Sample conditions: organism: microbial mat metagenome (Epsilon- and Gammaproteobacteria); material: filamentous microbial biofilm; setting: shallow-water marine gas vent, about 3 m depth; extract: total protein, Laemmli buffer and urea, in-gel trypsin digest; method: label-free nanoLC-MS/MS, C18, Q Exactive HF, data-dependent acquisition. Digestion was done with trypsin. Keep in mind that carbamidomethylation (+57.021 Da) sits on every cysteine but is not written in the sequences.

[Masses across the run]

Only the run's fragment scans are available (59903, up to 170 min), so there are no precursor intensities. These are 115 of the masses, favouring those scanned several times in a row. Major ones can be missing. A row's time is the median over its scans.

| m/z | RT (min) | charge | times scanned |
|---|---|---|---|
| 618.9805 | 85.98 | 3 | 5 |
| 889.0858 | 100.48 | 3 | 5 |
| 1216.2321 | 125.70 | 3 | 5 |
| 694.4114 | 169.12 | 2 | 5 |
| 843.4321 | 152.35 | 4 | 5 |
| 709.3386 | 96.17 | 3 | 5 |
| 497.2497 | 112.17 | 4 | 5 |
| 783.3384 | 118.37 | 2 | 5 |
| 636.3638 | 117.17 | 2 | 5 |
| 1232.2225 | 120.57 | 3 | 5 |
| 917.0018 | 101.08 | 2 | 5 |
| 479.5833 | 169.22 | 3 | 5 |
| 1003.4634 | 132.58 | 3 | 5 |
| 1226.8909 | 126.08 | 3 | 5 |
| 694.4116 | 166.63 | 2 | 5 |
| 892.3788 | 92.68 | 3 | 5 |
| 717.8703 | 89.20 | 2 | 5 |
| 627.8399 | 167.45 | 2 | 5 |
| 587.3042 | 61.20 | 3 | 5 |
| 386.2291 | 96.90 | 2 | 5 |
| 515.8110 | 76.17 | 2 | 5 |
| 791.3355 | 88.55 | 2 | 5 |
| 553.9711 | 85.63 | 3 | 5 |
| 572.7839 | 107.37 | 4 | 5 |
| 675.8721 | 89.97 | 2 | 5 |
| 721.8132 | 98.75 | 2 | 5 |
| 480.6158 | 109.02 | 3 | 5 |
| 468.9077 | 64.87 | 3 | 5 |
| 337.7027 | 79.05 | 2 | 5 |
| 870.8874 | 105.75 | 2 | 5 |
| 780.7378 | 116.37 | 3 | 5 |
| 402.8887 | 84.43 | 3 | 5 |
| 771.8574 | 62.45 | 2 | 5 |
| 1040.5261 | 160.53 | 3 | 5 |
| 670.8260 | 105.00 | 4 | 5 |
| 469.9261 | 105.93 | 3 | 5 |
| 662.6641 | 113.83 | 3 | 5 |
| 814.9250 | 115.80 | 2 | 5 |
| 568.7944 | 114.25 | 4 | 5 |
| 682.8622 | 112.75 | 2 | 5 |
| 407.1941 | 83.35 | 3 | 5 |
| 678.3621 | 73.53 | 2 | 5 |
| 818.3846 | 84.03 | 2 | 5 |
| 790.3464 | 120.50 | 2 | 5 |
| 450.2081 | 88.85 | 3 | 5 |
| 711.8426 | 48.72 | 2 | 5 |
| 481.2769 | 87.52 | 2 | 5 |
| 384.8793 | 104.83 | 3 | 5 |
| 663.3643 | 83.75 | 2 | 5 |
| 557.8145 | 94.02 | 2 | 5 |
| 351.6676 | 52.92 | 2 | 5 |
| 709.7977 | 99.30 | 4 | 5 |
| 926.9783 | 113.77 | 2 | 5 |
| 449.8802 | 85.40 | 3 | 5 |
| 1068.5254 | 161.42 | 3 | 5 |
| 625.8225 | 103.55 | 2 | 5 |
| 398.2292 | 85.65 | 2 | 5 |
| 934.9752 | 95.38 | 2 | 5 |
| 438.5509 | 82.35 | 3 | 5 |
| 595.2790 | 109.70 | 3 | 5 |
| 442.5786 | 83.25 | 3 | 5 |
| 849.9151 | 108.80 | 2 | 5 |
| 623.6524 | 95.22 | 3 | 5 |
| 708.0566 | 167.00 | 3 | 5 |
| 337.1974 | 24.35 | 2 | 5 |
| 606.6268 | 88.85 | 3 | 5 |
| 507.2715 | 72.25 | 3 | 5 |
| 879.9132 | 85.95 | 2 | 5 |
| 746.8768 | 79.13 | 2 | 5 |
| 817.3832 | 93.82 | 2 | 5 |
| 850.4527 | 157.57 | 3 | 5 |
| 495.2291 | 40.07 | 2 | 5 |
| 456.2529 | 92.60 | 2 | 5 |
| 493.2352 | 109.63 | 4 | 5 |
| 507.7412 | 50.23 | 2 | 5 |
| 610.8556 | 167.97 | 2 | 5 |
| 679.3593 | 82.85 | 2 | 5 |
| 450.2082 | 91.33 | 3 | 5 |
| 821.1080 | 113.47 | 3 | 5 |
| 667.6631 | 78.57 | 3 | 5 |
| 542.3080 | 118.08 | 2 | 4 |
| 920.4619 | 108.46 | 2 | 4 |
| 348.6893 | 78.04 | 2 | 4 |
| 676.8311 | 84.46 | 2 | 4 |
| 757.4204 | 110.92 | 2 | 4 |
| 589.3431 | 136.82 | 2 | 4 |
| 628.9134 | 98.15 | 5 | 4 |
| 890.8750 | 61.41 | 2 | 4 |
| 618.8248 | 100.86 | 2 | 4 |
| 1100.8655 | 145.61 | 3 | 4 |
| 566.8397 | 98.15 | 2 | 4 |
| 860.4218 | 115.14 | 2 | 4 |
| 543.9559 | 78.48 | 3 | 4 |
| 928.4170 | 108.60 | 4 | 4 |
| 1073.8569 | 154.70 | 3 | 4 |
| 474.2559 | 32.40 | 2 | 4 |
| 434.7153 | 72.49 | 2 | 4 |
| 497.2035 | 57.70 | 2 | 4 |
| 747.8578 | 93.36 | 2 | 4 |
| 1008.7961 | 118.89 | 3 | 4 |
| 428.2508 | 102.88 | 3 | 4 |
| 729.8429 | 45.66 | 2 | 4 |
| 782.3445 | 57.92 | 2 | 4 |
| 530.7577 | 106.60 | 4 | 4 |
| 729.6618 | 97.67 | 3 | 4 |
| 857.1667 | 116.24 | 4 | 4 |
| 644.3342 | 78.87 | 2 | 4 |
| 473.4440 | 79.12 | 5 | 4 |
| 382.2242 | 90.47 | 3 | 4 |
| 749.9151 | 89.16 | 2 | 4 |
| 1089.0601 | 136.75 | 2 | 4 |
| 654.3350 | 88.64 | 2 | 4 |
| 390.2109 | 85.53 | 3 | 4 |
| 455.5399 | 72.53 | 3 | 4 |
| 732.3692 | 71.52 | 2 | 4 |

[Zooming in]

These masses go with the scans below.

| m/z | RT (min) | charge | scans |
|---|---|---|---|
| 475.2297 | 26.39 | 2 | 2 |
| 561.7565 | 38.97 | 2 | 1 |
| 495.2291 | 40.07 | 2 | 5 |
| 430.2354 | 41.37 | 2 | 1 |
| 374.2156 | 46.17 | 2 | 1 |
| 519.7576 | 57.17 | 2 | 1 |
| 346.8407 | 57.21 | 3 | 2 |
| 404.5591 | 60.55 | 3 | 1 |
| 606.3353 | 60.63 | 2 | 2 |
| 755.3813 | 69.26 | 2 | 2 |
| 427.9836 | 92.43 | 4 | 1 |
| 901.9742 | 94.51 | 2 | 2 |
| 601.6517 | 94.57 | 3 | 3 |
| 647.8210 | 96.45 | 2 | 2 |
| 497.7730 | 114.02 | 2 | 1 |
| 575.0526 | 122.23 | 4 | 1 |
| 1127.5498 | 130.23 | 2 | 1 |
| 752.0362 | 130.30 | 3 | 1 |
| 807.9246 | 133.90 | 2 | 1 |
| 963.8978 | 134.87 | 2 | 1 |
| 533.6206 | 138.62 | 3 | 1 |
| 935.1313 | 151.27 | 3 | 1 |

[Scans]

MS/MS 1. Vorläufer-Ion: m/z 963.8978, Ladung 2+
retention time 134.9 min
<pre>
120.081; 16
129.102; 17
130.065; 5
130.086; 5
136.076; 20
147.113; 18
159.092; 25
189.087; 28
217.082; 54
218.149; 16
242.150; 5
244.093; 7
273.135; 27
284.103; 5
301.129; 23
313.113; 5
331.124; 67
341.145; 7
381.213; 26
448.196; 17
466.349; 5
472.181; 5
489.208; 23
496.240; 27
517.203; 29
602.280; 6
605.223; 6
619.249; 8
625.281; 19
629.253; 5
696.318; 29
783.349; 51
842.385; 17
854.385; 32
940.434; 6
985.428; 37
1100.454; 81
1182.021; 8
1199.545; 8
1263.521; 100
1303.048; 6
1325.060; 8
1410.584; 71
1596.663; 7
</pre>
What each peak is: 120.081: Imm-F, 129.102: y1-H2O, 130.086: y1-NH3, 136.076: Imm-Y, 147.113: y1, 159.092: Imm-W, 189.087: a2, 217.082: b2, 218.149: y2, 244.093: int. EN, 273.135: int. NW-CO, 301.129: int. NW, 313.113: b3-H2O, 331.124: b3, 381.213: y3, 448.196: int. NWF, 489.208: a4, 496.240: y4, 517.203: b4, 625.281: y5, 696.318: y6, 783.349: y7, 854.385: y8, 985.428: y9, 1100.454: y10, 1263.521: y11, 1410.584: y12, 1596.663: y13
Putative peptide: SENWFYDMASAEDYAK
Certainty: 0.99

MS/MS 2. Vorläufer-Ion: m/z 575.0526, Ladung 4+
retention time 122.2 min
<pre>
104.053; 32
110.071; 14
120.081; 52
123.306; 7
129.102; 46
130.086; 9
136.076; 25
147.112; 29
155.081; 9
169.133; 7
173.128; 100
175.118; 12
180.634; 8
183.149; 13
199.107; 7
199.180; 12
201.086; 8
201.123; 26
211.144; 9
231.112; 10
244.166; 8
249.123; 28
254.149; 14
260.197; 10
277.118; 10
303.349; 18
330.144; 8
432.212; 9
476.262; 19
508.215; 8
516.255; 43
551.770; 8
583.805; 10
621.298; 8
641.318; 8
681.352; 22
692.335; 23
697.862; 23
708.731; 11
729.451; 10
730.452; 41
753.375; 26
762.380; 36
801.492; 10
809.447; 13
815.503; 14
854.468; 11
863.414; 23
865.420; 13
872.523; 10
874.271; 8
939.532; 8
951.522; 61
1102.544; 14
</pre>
What each peak is: -
Putative peptide: unknown

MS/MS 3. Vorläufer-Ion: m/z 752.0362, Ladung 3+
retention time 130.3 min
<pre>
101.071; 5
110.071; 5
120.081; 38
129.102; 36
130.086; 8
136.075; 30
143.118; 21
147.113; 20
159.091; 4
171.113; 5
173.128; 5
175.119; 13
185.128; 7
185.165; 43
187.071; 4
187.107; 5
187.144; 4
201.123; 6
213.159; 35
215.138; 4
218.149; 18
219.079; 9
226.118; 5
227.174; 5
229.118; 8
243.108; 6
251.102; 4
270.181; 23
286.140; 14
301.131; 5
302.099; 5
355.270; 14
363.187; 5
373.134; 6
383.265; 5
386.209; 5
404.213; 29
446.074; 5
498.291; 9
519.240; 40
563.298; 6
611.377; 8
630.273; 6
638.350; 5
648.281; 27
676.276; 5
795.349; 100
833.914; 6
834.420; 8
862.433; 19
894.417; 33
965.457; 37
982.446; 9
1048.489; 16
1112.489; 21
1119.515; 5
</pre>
What each peak is: 120.081: Imm-F, 129.102: y1-H2O, 130.086: y1-NH3, 143.118: int. LG-CO, 147.113: y1, 171.113: int. LG, 185.165: a2, 187.071: int. GE, 187.107: int. SV, 201.123: y2-NH3, 213.159: b2, 218.149: y2, 219.079: int. MS, 229.118: int. ID, 270.181: b3, 286.140: int. GID, 302.099: int. EN[Deamidated]G, 355.270: a4, 373.134: int. N[Deamidated]GEA, 383.265: b4, 404.213: y4, 498.291: b5, 519.240: y5, 611.377: b6, 630.273: y6-H2O, 648.281: y6, 795.349: y7, 894.417: y8, 1112.489: y10
Putative peptide: VLGIDLGTTNSAMSVFEN[Deamidated]GEAK
Certainty: 0.99

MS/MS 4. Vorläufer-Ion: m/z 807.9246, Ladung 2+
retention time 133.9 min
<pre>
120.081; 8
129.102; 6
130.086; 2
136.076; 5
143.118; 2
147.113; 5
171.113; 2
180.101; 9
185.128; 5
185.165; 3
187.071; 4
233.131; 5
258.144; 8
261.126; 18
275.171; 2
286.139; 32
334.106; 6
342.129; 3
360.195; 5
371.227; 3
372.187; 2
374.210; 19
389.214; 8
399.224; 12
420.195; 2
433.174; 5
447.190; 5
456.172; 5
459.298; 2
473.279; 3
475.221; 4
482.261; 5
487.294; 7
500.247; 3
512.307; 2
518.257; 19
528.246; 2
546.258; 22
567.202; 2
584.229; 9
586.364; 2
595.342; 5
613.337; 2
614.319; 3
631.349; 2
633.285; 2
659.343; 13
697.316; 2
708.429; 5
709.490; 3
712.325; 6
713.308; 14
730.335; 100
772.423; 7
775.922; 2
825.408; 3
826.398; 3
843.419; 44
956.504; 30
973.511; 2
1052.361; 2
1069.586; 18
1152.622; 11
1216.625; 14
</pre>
What each peak is: 129.102: y1-H2O, 130.086: y1-NH3, 147.113: y1, 187.071: b2, 233.131: int. IM[Oxidation]-CO, 258.144: a3, 261.126: int. IM[Oxidation], 275.171: y2, 286.139: b3, 342.129: int. PDE, 360.195: int. VIM[Oxidation], 371.227: a4, 372.187: y3-NH3, 374.210: int. IM[Oxidation]I, 389.214: y3, 399.224: b4, 456.172: int. PDEN, 473.279: int. VIM[Oxidation]I, 475.221: int. DVIM[Oxidation], 482.261: b5-CH4SO, 487.294: int. IM[Oxidation]IL, 500.247: y4-H2O, 518.257: y4, 528.246: b5-H2O, 546.258: b5, 584.229: int. PDENQ, 595.342: b6-CH4SO, 631.349: a6, 633.285: y5, 659.343: b6, 708.429: b7-CH4SO, 712.325: y6-H2O, 713.308: y6-NH3, 730.335: y6, 772.423: b7, 775.922: precursor-CH4SO^2, 825.408: y7-H2O, 826.398: y7-NH3, 843.419: y7, 956.504: y8, 1069.586: y9, 1152.622: y10-CH4SO, 1216.625: y10
Putative peptide: ADVIM[Oxidation]ILLPDENQK
Certainty: 0.99

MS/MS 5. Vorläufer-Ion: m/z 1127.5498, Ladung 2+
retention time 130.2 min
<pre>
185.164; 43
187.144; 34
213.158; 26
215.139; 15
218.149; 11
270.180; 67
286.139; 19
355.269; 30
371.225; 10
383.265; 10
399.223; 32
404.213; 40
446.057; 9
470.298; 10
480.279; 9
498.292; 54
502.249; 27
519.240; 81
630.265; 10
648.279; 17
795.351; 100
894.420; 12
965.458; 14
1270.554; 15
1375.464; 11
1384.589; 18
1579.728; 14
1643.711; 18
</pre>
The same neutral mass as scan 3, at another charge and at about the same time. Shared peaks include that scan's b4, b5, y2, y4, y5, y6, y7 and y8.
What each peak is: 185.164: a2, 213.158: b2, 218.149: y2, 270.180: b3, 286.139: int. GID, 355.269: a4, 383.265: b4, 399.223: int. LGID, 404.213: y4, 470.298: a5, 480.279: b5-H2O, 498.292: b5, 519.240: y5, 630.265: y6-H2O, 648.279: y6, 795.351: y7, 894.420: y8, 1270.554: y12, 1384.589: y13, 1643.711: y16
Putative peptide: VLGIDLGTTNSAMSVFEN[Deamidated]GEAK
Certainty: 0.99

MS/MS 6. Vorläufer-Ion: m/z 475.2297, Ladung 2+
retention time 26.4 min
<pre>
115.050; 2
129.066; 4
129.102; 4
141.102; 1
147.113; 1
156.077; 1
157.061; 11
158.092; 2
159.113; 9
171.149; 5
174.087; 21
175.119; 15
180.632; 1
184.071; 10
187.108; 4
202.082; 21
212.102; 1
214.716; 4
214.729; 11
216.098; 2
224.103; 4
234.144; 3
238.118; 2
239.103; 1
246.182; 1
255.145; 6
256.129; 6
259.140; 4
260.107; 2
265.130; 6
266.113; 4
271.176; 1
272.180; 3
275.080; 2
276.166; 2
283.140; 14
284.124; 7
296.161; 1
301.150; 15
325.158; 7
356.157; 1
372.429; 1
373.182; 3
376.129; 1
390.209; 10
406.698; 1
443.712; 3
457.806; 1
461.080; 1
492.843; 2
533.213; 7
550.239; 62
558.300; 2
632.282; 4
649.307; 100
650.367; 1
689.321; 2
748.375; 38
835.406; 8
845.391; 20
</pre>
What each peak is: 158.092: y1-NH3, 159.113: int. SV-CO, 174.087: a2, 175.119: y1, 184.071: b2-H2O, 187.108: int. SV, 202.082: b2, 216.098: int. NT, 259.140: y2-NH3, 260.107: int. VC, 275.080: int. CN, 276.166: y2, 283.140: b3-H2O, 284.124: b3-NH3, 301.150: b3, 325.158: y5^2, 373.182: y3-NH3, 376.129: int. CNT, 390.209: y3, 533.213: y4-NH3, 550.239: y4, 632.282: y5-NH3, 649.307: y5, 748.375: y6, 835.406: y7
Putative peptide: NSVVCNTR
Certainty: 0.99

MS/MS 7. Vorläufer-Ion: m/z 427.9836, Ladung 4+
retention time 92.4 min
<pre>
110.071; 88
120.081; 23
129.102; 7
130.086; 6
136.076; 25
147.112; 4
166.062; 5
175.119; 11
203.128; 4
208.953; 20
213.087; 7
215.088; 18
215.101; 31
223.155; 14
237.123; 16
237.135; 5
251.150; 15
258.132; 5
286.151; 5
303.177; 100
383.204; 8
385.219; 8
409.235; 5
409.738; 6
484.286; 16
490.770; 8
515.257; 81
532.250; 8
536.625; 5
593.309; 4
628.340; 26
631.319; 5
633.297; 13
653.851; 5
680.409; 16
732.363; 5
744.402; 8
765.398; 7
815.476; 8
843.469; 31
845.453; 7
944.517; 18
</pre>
What each peak is: 110.071: Imm-H, 136.076: Imm-Y, 175.119: y1, 213.087: int. PD, 215.101: int. DV, 223.155: int. HL-CO, 237.123: a2, 237.135: int. VH, 251.150: int. HL, 258.132: y4^2, 286.151: y2-NH3, 303.177: y2, 383.204: y6^2, 515.257: y4, 532.250: int. YRPD, 536.625: y13^3, 628.340: y5, 633.297: b5, 732.363: b6, 765.398: y6, 845.453: b7, 944.517: b8
Putative peptide: TYRPDVLVHLPDQR
Certainty: 0.99

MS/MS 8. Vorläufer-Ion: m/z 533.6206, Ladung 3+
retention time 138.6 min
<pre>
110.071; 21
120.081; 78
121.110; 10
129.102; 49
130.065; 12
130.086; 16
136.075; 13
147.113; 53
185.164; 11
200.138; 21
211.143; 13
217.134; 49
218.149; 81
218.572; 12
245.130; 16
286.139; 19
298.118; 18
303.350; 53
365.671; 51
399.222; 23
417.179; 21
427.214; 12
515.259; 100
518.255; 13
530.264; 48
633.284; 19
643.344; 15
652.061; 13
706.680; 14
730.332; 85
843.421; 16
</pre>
Against scan 4, this peptide measures about 15.99 Da lighter. Recurring here: that scan's b3, b4, y1, y4, y5, y6 and y7. Shifted by that mass: that scan's b5 to 530.264, b6 to 643.344.
What each peak is: 129.102: y1-H2O, 130.086: y1-NH3, 147.113: y1, 286.139: b3, 365.671: y6^2, 399.222: b4, 518.255: y4, 530.264: b5, 633.284: y5, 643.344: b6, 730.332: y6, 843.421: y7
Putative peptide: ADVIMILLPDENQK
Certainty: 0.99

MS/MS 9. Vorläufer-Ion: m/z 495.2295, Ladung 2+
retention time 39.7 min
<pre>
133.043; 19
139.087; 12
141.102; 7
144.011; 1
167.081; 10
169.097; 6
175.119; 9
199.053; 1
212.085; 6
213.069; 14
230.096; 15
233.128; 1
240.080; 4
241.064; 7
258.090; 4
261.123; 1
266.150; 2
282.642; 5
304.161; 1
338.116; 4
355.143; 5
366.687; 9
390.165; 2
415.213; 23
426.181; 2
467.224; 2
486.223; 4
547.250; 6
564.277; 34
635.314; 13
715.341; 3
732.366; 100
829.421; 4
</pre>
What each peak is: 133.043: a1, 141.102: int. PA-CO, 169.097: int. PA, 175.119: y1, 230.096: a2, 233.128: int. PY-CO, 240.080: b2-H2O, 258.090: b2, 261.123: int. PY, 266.150: int. PPA, 282.642: y4^2, 304.161: y2, 355.143: b3, 366.687: y6^2, 390.165: int. PYE, 415.213: y7^2, 426.181: b4, 467.224: y3, 486.223: precursor-H2O^2, 547.250: y4-NH3, 564.277: y4, 635.314: y5, 715.341: y6-NH3, 732.366: y6, 829.421: y7
Putative peptide: CPPAPYER
Certainty: 0.99

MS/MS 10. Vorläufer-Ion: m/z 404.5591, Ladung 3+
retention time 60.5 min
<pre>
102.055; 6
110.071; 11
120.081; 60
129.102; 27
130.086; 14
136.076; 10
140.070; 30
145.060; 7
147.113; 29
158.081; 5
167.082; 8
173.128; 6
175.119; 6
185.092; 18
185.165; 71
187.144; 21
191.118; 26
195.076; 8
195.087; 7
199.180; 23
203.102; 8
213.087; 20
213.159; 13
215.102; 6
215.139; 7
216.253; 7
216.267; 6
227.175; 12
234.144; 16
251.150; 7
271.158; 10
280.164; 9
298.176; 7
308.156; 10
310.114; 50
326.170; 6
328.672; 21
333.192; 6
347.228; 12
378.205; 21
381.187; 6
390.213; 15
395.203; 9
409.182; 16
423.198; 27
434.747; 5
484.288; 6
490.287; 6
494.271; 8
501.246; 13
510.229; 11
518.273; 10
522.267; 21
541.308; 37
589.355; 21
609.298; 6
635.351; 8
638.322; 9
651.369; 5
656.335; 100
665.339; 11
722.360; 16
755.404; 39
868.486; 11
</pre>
What each peak is: 102.055: a1, 110.071: Imm-H, 129.102: y1-H2O, 130.086: y1-NH3, 147.113: y1, 203.102: a2, 213.087: b2-H2O, 234.144: y2, 271.158: y5^2, 310.114: int. DGH, 326.170: b3-H2O, 328.672: y6^2, 347.228: y3, 378.205: y7^2, 395.203: int. GHIS, 409.182: int. VDGH, 423.198: int. DGHI, 434.747: y8^2, 484.288: y4, 541.308: y5, 638.322: y6-H2O, 656.335: y6, 755.404: y7, 868.486: y8
Putative peptide: ETILVDGHISK
Certainty: 0.99

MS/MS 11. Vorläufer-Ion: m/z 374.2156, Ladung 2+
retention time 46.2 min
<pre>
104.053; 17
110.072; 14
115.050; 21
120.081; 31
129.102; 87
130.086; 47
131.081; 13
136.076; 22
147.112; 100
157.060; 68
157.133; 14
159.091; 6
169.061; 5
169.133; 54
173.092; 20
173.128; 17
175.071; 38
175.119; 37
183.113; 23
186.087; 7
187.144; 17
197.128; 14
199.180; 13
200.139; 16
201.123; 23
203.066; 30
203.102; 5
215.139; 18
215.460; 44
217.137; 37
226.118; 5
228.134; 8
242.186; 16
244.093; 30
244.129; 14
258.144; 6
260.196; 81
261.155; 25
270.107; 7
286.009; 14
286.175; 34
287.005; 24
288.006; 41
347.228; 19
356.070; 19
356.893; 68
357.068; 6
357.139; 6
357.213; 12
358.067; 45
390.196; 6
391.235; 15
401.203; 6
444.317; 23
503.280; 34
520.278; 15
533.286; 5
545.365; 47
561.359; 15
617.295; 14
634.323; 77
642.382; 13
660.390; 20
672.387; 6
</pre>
What each peak is: -
Putative peptide: no confident match

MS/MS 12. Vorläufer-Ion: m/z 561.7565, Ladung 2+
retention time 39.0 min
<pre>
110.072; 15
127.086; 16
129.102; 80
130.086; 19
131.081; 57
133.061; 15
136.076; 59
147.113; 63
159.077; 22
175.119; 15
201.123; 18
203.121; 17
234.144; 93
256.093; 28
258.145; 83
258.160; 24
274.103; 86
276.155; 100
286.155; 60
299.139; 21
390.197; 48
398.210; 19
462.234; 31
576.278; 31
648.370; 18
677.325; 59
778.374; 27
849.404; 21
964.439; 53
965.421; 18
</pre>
What each peak is: 129.102: y1-H2O, 130.086: y1-NH3, 131.081: a2, 147.113: y1, 159.077: b2, 256.093: b3-H2O, 258.145: y2-H2O, 274.103: b3, 276.155: y2, 390.197: y3, 576.278: y4, 677.325: y5, 778.374: y6, 849.404: y7, 964.439: y8
Putative peptide: ASDATTWNEK
Certainty: 0.99

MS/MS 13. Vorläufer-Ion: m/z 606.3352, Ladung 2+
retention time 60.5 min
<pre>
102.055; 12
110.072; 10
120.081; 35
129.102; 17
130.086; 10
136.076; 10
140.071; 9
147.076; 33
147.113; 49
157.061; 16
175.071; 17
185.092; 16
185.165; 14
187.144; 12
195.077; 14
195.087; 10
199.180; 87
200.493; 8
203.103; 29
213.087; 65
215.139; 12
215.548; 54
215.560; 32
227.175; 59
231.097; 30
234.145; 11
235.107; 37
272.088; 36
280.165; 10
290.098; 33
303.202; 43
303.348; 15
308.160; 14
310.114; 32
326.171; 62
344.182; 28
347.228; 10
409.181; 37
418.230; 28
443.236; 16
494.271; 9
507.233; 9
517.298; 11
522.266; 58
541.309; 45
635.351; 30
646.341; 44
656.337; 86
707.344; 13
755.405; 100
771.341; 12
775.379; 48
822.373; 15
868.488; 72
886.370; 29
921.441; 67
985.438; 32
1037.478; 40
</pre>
The same neutral mass as scan 10, at another charge and at about the same time. Recurring here: scan 10's y1, y2, y3, y5, y6, y7 and y8.
What each peak is: 102.055: a1, 110.072: Imm-H, 129.102: y1-H2O, 130.086: y1-NH3, 147.113: y1, 203.103: a2, 213.087: b2-H2O, 231.097: b2, 234.145: y2, 310.114: int. DGH, 326.171: b3-H2O, 344.182: b3, 347.228: y3, 409.181: int. VDGH, 541.309: y5, 656.337: y6, 755.405: y7, 868.488: y8
Putative peptide: ETILVDGHISK
Certainty: 0.99

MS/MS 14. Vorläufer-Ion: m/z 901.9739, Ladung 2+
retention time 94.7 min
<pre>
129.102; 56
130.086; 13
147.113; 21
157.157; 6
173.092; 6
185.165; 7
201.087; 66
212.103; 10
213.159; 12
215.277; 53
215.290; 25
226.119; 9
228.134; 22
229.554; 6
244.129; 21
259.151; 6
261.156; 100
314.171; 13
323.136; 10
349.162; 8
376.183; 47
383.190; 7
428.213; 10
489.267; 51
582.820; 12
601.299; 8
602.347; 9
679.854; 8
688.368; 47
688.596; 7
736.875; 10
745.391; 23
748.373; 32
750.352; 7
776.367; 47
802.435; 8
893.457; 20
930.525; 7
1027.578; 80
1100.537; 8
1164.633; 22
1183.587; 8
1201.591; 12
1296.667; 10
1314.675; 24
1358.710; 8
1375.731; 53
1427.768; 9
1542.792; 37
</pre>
What each peak is: 129.102: y1-H2O, 130.086: y1-NH3, 147.113: y1, 173.092: a2, 201.087: b2, 212.103: int. NP, 228.134: int. IN, 244.129: y2-NH3, 261.156: y2, 314.171: b3, 349.162: int. PNH, 376.183: y3, 428.213: b4, 489.267: y4, 582.820: y10^2, 601.299: b11^2, 602.347: y5, 679.854: y12-NH3^2, 688.368: y12^2, 736.875: y13-NH3^2, 745.391: y13^2, 748.373: a7, 776.367: b7, 893.457: precursor-NH3^2, 930.525: y8, 1027.578: y9, 1100.537: b10, 1164.633: y10, 1183.587: b11-H2O, 1201.591: b11, 1296.667: b12-H2O, 1314.675: b12, 1358.710: y12-NH3, 1375.731: y12, 1427.768: b13, 1542.792: b14
Putative peptide: AEINPNHPNLTILDNK
Certainty: 0.99

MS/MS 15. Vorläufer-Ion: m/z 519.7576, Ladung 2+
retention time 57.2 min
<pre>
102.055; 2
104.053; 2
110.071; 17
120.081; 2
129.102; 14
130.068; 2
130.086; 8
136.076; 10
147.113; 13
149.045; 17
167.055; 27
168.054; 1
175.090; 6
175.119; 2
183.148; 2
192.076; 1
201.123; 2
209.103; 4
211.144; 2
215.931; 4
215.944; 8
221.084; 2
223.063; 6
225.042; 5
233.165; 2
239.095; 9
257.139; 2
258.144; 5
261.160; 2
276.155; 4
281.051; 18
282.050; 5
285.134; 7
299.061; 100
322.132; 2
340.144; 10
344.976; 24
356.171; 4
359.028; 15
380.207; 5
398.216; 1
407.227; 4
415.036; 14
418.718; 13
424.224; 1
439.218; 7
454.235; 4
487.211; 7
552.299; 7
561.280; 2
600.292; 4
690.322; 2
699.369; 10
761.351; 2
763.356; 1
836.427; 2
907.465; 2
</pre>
What each peak is: 102.055: Imm-E, 104.053: Imm-M, 110.071: Imm-H, 120.081: Imm-F, 129.102: y1-H2O, 130.086: y1-NH3, 136.076: Imm-Y, 147.113: y1, 175.090: a2, 258.144: y2-H2O, 276.155: y2, 322.132: b3-H2O, 340.144: b3, 356.171: int. AHF, 398.216: int. HFI, 418.718: y6^2, 424.224: int. FIY, 439.218: y3, 454.235: y7^2, 487.211: b4, 552.299: y4, 561.280: int. HFIY, 600.292: b5, 699.369: y5, 763.356: b6, 836.427: y6, 907.465: y7
Putative peptide: MAHFIYEK
Certainty: 0.99

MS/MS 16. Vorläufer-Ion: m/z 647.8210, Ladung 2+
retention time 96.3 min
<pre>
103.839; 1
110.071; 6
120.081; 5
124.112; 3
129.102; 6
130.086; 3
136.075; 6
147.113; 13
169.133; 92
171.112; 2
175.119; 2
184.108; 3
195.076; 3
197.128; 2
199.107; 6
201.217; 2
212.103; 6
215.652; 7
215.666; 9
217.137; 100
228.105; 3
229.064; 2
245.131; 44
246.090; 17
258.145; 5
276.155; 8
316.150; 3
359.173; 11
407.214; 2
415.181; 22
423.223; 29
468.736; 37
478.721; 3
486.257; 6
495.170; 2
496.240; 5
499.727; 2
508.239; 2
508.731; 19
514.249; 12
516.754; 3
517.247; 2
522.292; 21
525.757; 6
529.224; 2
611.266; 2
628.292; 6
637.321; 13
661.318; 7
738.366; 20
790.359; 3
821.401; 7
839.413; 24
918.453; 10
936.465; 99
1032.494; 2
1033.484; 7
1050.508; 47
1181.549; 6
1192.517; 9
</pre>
What each peak is: 120.081: Imm-F, 129.102: y1-H2O, 130.086: y1-NH3, 147.113: y1, 171.112: int. PT-CO, 184.108: int. NP-CO, 199.107: int. PT, 212.103: int. NP, 217.137: a2, 245.131: b2, 246.090: int. MN, 258.145: y2-H2O, 276.155: y2, 316.150: int. TDV, 359.173: b3, 415.181: int. PTTD, 423.223: y3, 468.736: y8^2, 514.249: int. PTTDV, 516.754: y9-H2O^2, 517.247: y9-NH3^2, 522.292: y4, 525.757: y9^2, 637.321: y5, 661.318: int. PTTDVF, 738.366: y6, 821.401: y7-H2O, 839.413: y7, 918.453: y8-H2O, 936.465: y8, 1032.494: y9-H2O, 1033.484: y9-NH3, 1050.508: y9, 1181.549: y10
Putative peptide: LMNPTTDVFEK
Certainty: 0.80
Alternative assignments: IMNPTTDVFEK 0.20

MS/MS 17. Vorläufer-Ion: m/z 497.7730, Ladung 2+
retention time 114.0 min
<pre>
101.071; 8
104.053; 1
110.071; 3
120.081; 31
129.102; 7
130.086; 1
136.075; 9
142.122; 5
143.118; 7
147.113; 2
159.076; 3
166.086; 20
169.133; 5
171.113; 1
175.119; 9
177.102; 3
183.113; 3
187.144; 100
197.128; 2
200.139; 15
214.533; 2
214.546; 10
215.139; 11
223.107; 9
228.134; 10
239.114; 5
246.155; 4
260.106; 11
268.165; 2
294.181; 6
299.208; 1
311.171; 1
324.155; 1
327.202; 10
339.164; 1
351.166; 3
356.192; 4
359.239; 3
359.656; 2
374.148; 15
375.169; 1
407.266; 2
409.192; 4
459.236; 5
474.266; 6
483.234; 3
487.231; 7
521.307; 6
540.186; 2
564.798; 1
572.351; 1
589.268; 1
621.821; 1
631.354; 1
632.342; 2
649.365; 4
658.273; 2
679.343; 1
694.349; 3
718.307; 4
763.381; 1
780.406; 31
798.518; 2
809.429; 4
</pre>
What each peak is: 101.071: Imm-Q, 104.053: Imm-M, 120.081: Imm-F, 129.102: y1-H2O, 130.086: y1-NH3, 147.113: y1, 187.144: a2, 197.128: b2-H2O, 200.139: int. NI-CO, 215.139: b2, 228.134: int. NI, 260.106: int. MQ, 294.181: y2, 356.192: int. QNI, 374.148: int. MQN, 407.266: y3, 487.231: int. IMQN, 521.307: y4, 632.342: y5-NH3, 649.365: y5, 763.381: y6-NH3, 780.406: y6
Putative peptide: TIMQNIFK
Certainty: 0.99

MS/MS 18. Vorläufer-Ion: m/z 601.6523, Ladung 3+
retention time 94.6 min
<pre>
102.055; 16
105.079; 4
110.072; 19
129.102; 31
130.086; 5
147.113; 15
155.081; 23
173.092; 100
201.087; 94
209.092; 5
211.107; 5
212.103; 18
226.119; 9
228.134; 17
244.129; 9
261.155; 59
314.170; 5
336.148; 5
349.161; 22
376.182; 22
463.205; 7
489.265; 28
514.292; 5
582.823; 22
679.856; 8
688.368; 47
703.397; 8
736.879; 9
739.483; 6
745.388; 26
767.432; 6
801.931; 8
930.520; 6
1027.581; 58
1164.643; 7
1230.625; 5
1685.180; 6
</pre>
The same neutral mass as scan 14, in a different charge state and at about the same time. The peaks in common include scan 14's y3, y4, y8, y9, y10, y10^2, y12^2 and y13^2.
What each peak is: 102.055: Imm-E, 110.072: Imm-H, 129.102: y1-H2O, 130.086: y1-NH3, 147.113: y1, 173.092: a2, 201.087: b2, 212.103: int. NP, 228.134: int. IN, 244.129: y2-NH3, 261.155: y2, 314.170: b3, 349.161: int. PNH, 376.182: y3, 463.205: int. NPNH, 489.265: y4, 514.292: y9^2, 582.823: y10^2, 679.856: y12-NH3^2, 688.368: y12^2, 703.397: y6, 736.879: y13-NH3^2, 745.388: y13^2, 801.931: y14^2, 930.520: y8, 1027.581: y9, 1164.643: y10
Putative peptide: AEINPNHPNLTILDNK
Certainty: 0.99

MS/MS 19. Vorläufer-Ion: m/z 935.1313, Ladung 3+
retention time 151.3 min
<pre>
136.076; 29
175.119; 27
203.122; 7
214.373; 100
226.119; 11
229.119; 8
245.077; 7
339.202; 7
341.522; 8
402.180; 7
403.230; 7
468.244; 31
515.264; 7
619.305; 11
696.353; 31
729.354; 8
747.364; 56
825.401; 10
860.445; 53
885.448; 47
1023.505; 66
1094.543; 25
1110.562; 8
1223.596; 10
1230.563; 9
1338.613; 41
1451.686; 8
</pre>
What each peak is: 175.119: y1, 226.119: int. PAG, 339.202: int. PAGL, 402.180: b4, 403.230: y3, 515.264: b5, 619.305: y5, 729.354: b7, 747.364: y6, 860.445: y7, 885.448: b9, 1110.562: b12
Putative peptide: ALGCIVDGVPAGLTIDEDFIQSELN[Deamidated]R
Certainty: 0.90

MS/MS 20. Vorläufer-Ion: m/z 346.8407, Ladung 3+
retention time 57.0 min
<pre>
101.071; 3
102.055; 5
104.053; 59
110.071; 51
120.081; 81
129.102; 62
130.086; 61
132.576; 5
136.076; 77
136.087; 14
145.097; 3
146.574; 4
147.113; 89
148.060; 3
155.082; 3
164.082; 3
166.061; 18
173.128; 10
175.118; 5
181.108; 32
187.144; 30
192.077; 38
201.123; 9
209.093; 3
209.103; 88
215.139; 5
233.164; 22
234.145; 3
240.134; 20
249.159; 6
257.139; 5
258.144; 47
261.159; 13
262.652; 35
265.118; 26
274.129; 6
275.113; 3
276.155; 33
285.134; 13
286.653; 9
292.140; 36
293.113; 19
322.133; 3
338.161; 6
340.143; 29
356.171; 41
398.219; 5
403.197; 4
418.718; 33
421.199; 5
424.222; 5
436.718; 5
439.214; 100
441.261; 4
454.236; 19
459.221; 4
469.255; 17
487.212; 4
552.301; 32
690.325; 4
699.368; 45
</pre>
The same neutral mass as scan 15, at another charge and at about the same time. The peaks in common include that scan's b4, y1, y2, y3, y4, y5, y6^2 and y7^2.
What each peak is: 102.055: Imm-E, 104.053: Imm-M, 110.071: Imm-H, 120.081: Imm-F, 129.102: y1-H2O, 130.086: y1-NH3, 136.076: Imm-Y, 147.113: y1, 181.108: int. AH-CO, 209.103: int. AH, 233.164: int. FI-CO, 257.139: int. HF-CO, 258.144: y2-H2O, 261.159: int. FI, 265.118: int. YE-CO, 276.155: y2, 285.134: int. HF, 293.113: int. YE, 322.133: b3-H2O, 340.143: b3, 356.171: int. AHF, 398.219: int. HFI, 418.718: y6^2, 424.222: int. FIY, 439.214: y3, 454.236: y7^2, 469.255: int. AHFI, 487.212: b4, 552.301: y4, 699.368: y5
Putative peptide: MAHFIYEK
Certainty: 0.99

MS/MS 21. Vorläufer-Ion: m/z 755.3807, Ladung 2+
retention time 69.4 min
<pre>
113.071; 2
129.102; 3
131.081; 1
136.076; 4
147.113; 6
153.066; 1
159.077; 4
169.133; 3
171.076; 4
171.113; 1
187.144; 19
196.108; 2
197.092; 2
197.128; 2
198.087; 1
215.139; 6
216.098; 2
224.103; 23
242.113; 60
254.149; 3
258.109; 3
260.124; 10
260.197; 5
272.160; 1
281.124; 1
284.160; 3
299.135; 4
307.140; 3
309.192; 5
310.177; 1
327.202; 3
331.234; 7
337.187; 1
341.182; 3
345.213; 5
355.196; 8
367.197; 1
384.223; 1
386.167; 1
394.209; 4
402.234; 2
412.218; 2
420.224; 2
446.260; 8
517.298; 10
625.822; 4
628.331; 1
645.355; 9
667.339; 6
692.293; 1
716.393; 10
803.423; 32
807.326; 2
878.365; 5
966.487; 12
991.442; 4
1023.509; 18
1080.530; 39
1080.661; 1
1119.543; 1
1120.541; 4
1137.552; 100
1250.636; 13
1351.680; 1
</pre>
What each peak is: 129.102: y1-H2O, 131.081: a2, 136.076: Imm-Y, 147.113: y1, 159.077: b2, 171.113: int. LG, 187.144: int. TL-CO, 197.128: int. TL-H2O, 215.139: int. TL, 242.113: b3-H2O, 254.149: int. TLG-H2O, 258.109: int. ADA, 260.124: b3, 260.197: y2, 272.160: int. TLG, 331.234: y3, 355.196: b4-H2O, 386.167: int. AQAD, 412.218: b5-H2O, 446.260: y4, 517.298: y5, 625.822: y13^2, 628.331: y6-NH3, 645.355: y6, 667.339: y14-H2O^2, 716.393: y7, 803.423: y8, 966.487: y9, 1023.509: y10, 1080.530: y11, 1119.543: y12-H2O, 1137.552: y12, 1250.636: y13, 1351.680: y14
Putative peptide: ASTLGGGYSAQADALK
Certainty: 0.99

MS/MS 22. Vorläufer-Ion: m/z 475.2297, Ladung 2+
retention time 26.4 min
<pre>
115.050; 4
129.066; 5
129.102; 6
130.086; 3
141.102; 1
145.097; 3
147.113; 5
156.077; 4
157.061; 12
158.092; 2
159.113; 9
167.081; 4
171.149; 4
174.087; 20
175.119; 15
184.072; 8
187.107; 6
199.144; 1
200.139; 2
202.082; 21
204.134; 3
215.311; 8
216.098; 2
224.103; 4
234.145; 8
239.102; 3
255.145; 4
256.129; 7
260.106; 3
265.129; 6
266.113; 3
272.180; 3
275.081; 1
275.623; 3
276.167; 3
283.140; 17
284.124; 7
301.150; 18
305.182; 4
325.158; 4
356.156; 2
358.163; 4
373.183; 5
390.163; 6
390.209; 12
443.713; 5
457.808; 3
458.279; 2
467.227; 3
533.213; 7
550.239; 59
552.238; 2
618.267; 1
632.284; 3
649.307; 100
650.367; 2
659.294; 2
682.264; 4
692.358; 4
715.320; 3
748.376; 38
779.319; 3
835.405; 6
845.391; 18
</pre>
Same precursor as scan 6 and at about the same time. Shared peaks include that scan's y1, y2, y3, y4, y5, y5^2, y6 and y7.
What each peak is: 158.092: y1-NH3, 159.113: int. SV-CO, 171.149: int. VV-CO, 174.087: a2, 175.119: y1, 184.072: b2-H2O, 187.107: int. SV, 199.144: int. VV, 202.082: b2, 216.098: int. NT, 260.106: int. VC, 275.081: int. CN, 275.623: y4^2, 276.167: y2, 283.140: b3-H2O, 284.124: b3-NH3, 301.150: b3, 325.158: y5^2, 373.183: y3-NH3, 390.209: y3, 533.213: y4-NH3, 550.239: y4, 632.284: y5-NH3, 649.307: y5, 748.376: y6, 835.405: y7
Putative peptide: NSVVCNTR
Certainty: 0.99

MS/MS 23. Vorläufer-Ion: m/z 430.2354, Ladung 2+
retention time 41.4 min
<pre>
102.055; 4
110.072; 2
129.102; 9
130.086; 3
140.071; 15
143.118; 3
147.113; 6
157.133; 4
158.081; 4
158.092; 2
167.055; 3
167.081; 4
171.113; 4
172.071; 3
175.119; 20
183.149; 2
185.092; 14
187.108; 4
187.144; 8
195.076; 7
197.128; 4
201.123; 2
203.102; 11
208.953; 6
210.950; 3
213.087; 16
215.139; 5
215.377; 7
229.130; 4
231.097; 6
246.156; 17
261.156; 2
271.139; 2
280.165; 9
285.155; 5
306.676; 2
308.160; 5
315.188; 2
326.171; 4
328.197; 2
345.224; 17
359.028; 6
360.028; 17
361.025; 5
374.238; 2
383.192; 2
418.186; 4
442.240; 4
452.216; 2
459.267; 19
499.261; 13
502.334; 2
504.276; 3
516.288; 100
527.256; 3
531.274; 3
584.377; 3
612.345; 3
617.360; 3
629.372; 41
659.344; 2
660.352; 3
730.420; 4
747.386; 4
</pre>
What each peak is: 102.055: a1, 143.118: int. LG-CO, 158.092: y1-NH3, 171.113: int. LG, 172.071: int. GN, 175.119: y1, 187.144: int. TL-CO, 197.128: int. TL-H2O, 203.102: a2, 213.087: b2-H2O, 215.139: int. TL, 229.130: y2-NH3, 231.097: b2, 246.156: y2, 271.139: int. GNV, 285.155: int. LGN, 306.676: y6-NH3^2, 315.188: y6^2, 326.171: b3-H2O, 328.197: y3-NH3, 345.224: y3, 383.192: b4-H2O, 442.240: y4-NH3, 459.267: y4, 499.261: y5-NH3, 516.288: y5, 612.345: y6-NH3, 629.372: y6, 730.420: y7
Putative peptide: ETLGNVAR
Certainty: 0.99

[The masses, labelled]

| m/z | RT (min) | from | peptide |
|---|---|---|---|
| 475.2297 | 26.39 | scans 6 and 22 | NSVVCNTR |
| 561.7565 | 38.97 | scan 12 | ASDATTWNEK |
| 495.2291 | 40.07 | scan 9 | CPPAPYER |
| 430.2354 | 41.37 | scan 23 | ETLGNVAR |
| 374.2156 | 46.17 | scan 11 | unknown |
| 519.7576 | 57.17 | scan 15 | MAHFIYEK |
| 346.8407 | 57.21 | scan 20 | MAHFIYEK |
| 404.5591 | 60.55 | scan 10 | ETILVDGHISK |
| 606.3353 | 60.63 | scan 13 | ETILVDGHISK |
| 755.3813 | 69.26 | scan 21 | ASTLGGGYSAQADALK |
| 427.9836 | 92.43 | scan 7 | TYRPDVLVHLPDQR |
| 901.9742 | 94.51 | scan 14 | AEINPNHPNLTILDNK |
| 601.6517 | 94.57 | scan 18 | AEINPNHPNLTILDNK |
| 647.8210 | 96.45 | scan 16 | LMNPTTDVFEK (I or L uncertain) |
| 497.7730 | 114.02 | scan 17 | TIMQNIFK |
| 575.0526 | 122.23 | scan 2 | unknown |
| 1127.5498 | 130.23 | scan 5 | VLGIDLGTTNSAMSVFEN[Deamidated]GEAK |
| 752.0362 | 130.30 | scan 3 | VLGIDLGTTNSAMSVFEN[Deamidated]GEAK |
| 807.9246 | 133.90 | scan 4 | ADVIM[Oxidation]ILLPDENQK |
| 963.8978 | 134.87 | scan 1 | SENWFYDMASAEDYAK |
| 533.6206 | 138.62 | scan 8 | ADVIMILLPDENQK |
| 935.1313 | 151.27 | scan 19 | ALGCIVDGVPAGLTIDEDFIQSELN[Deamidated]R |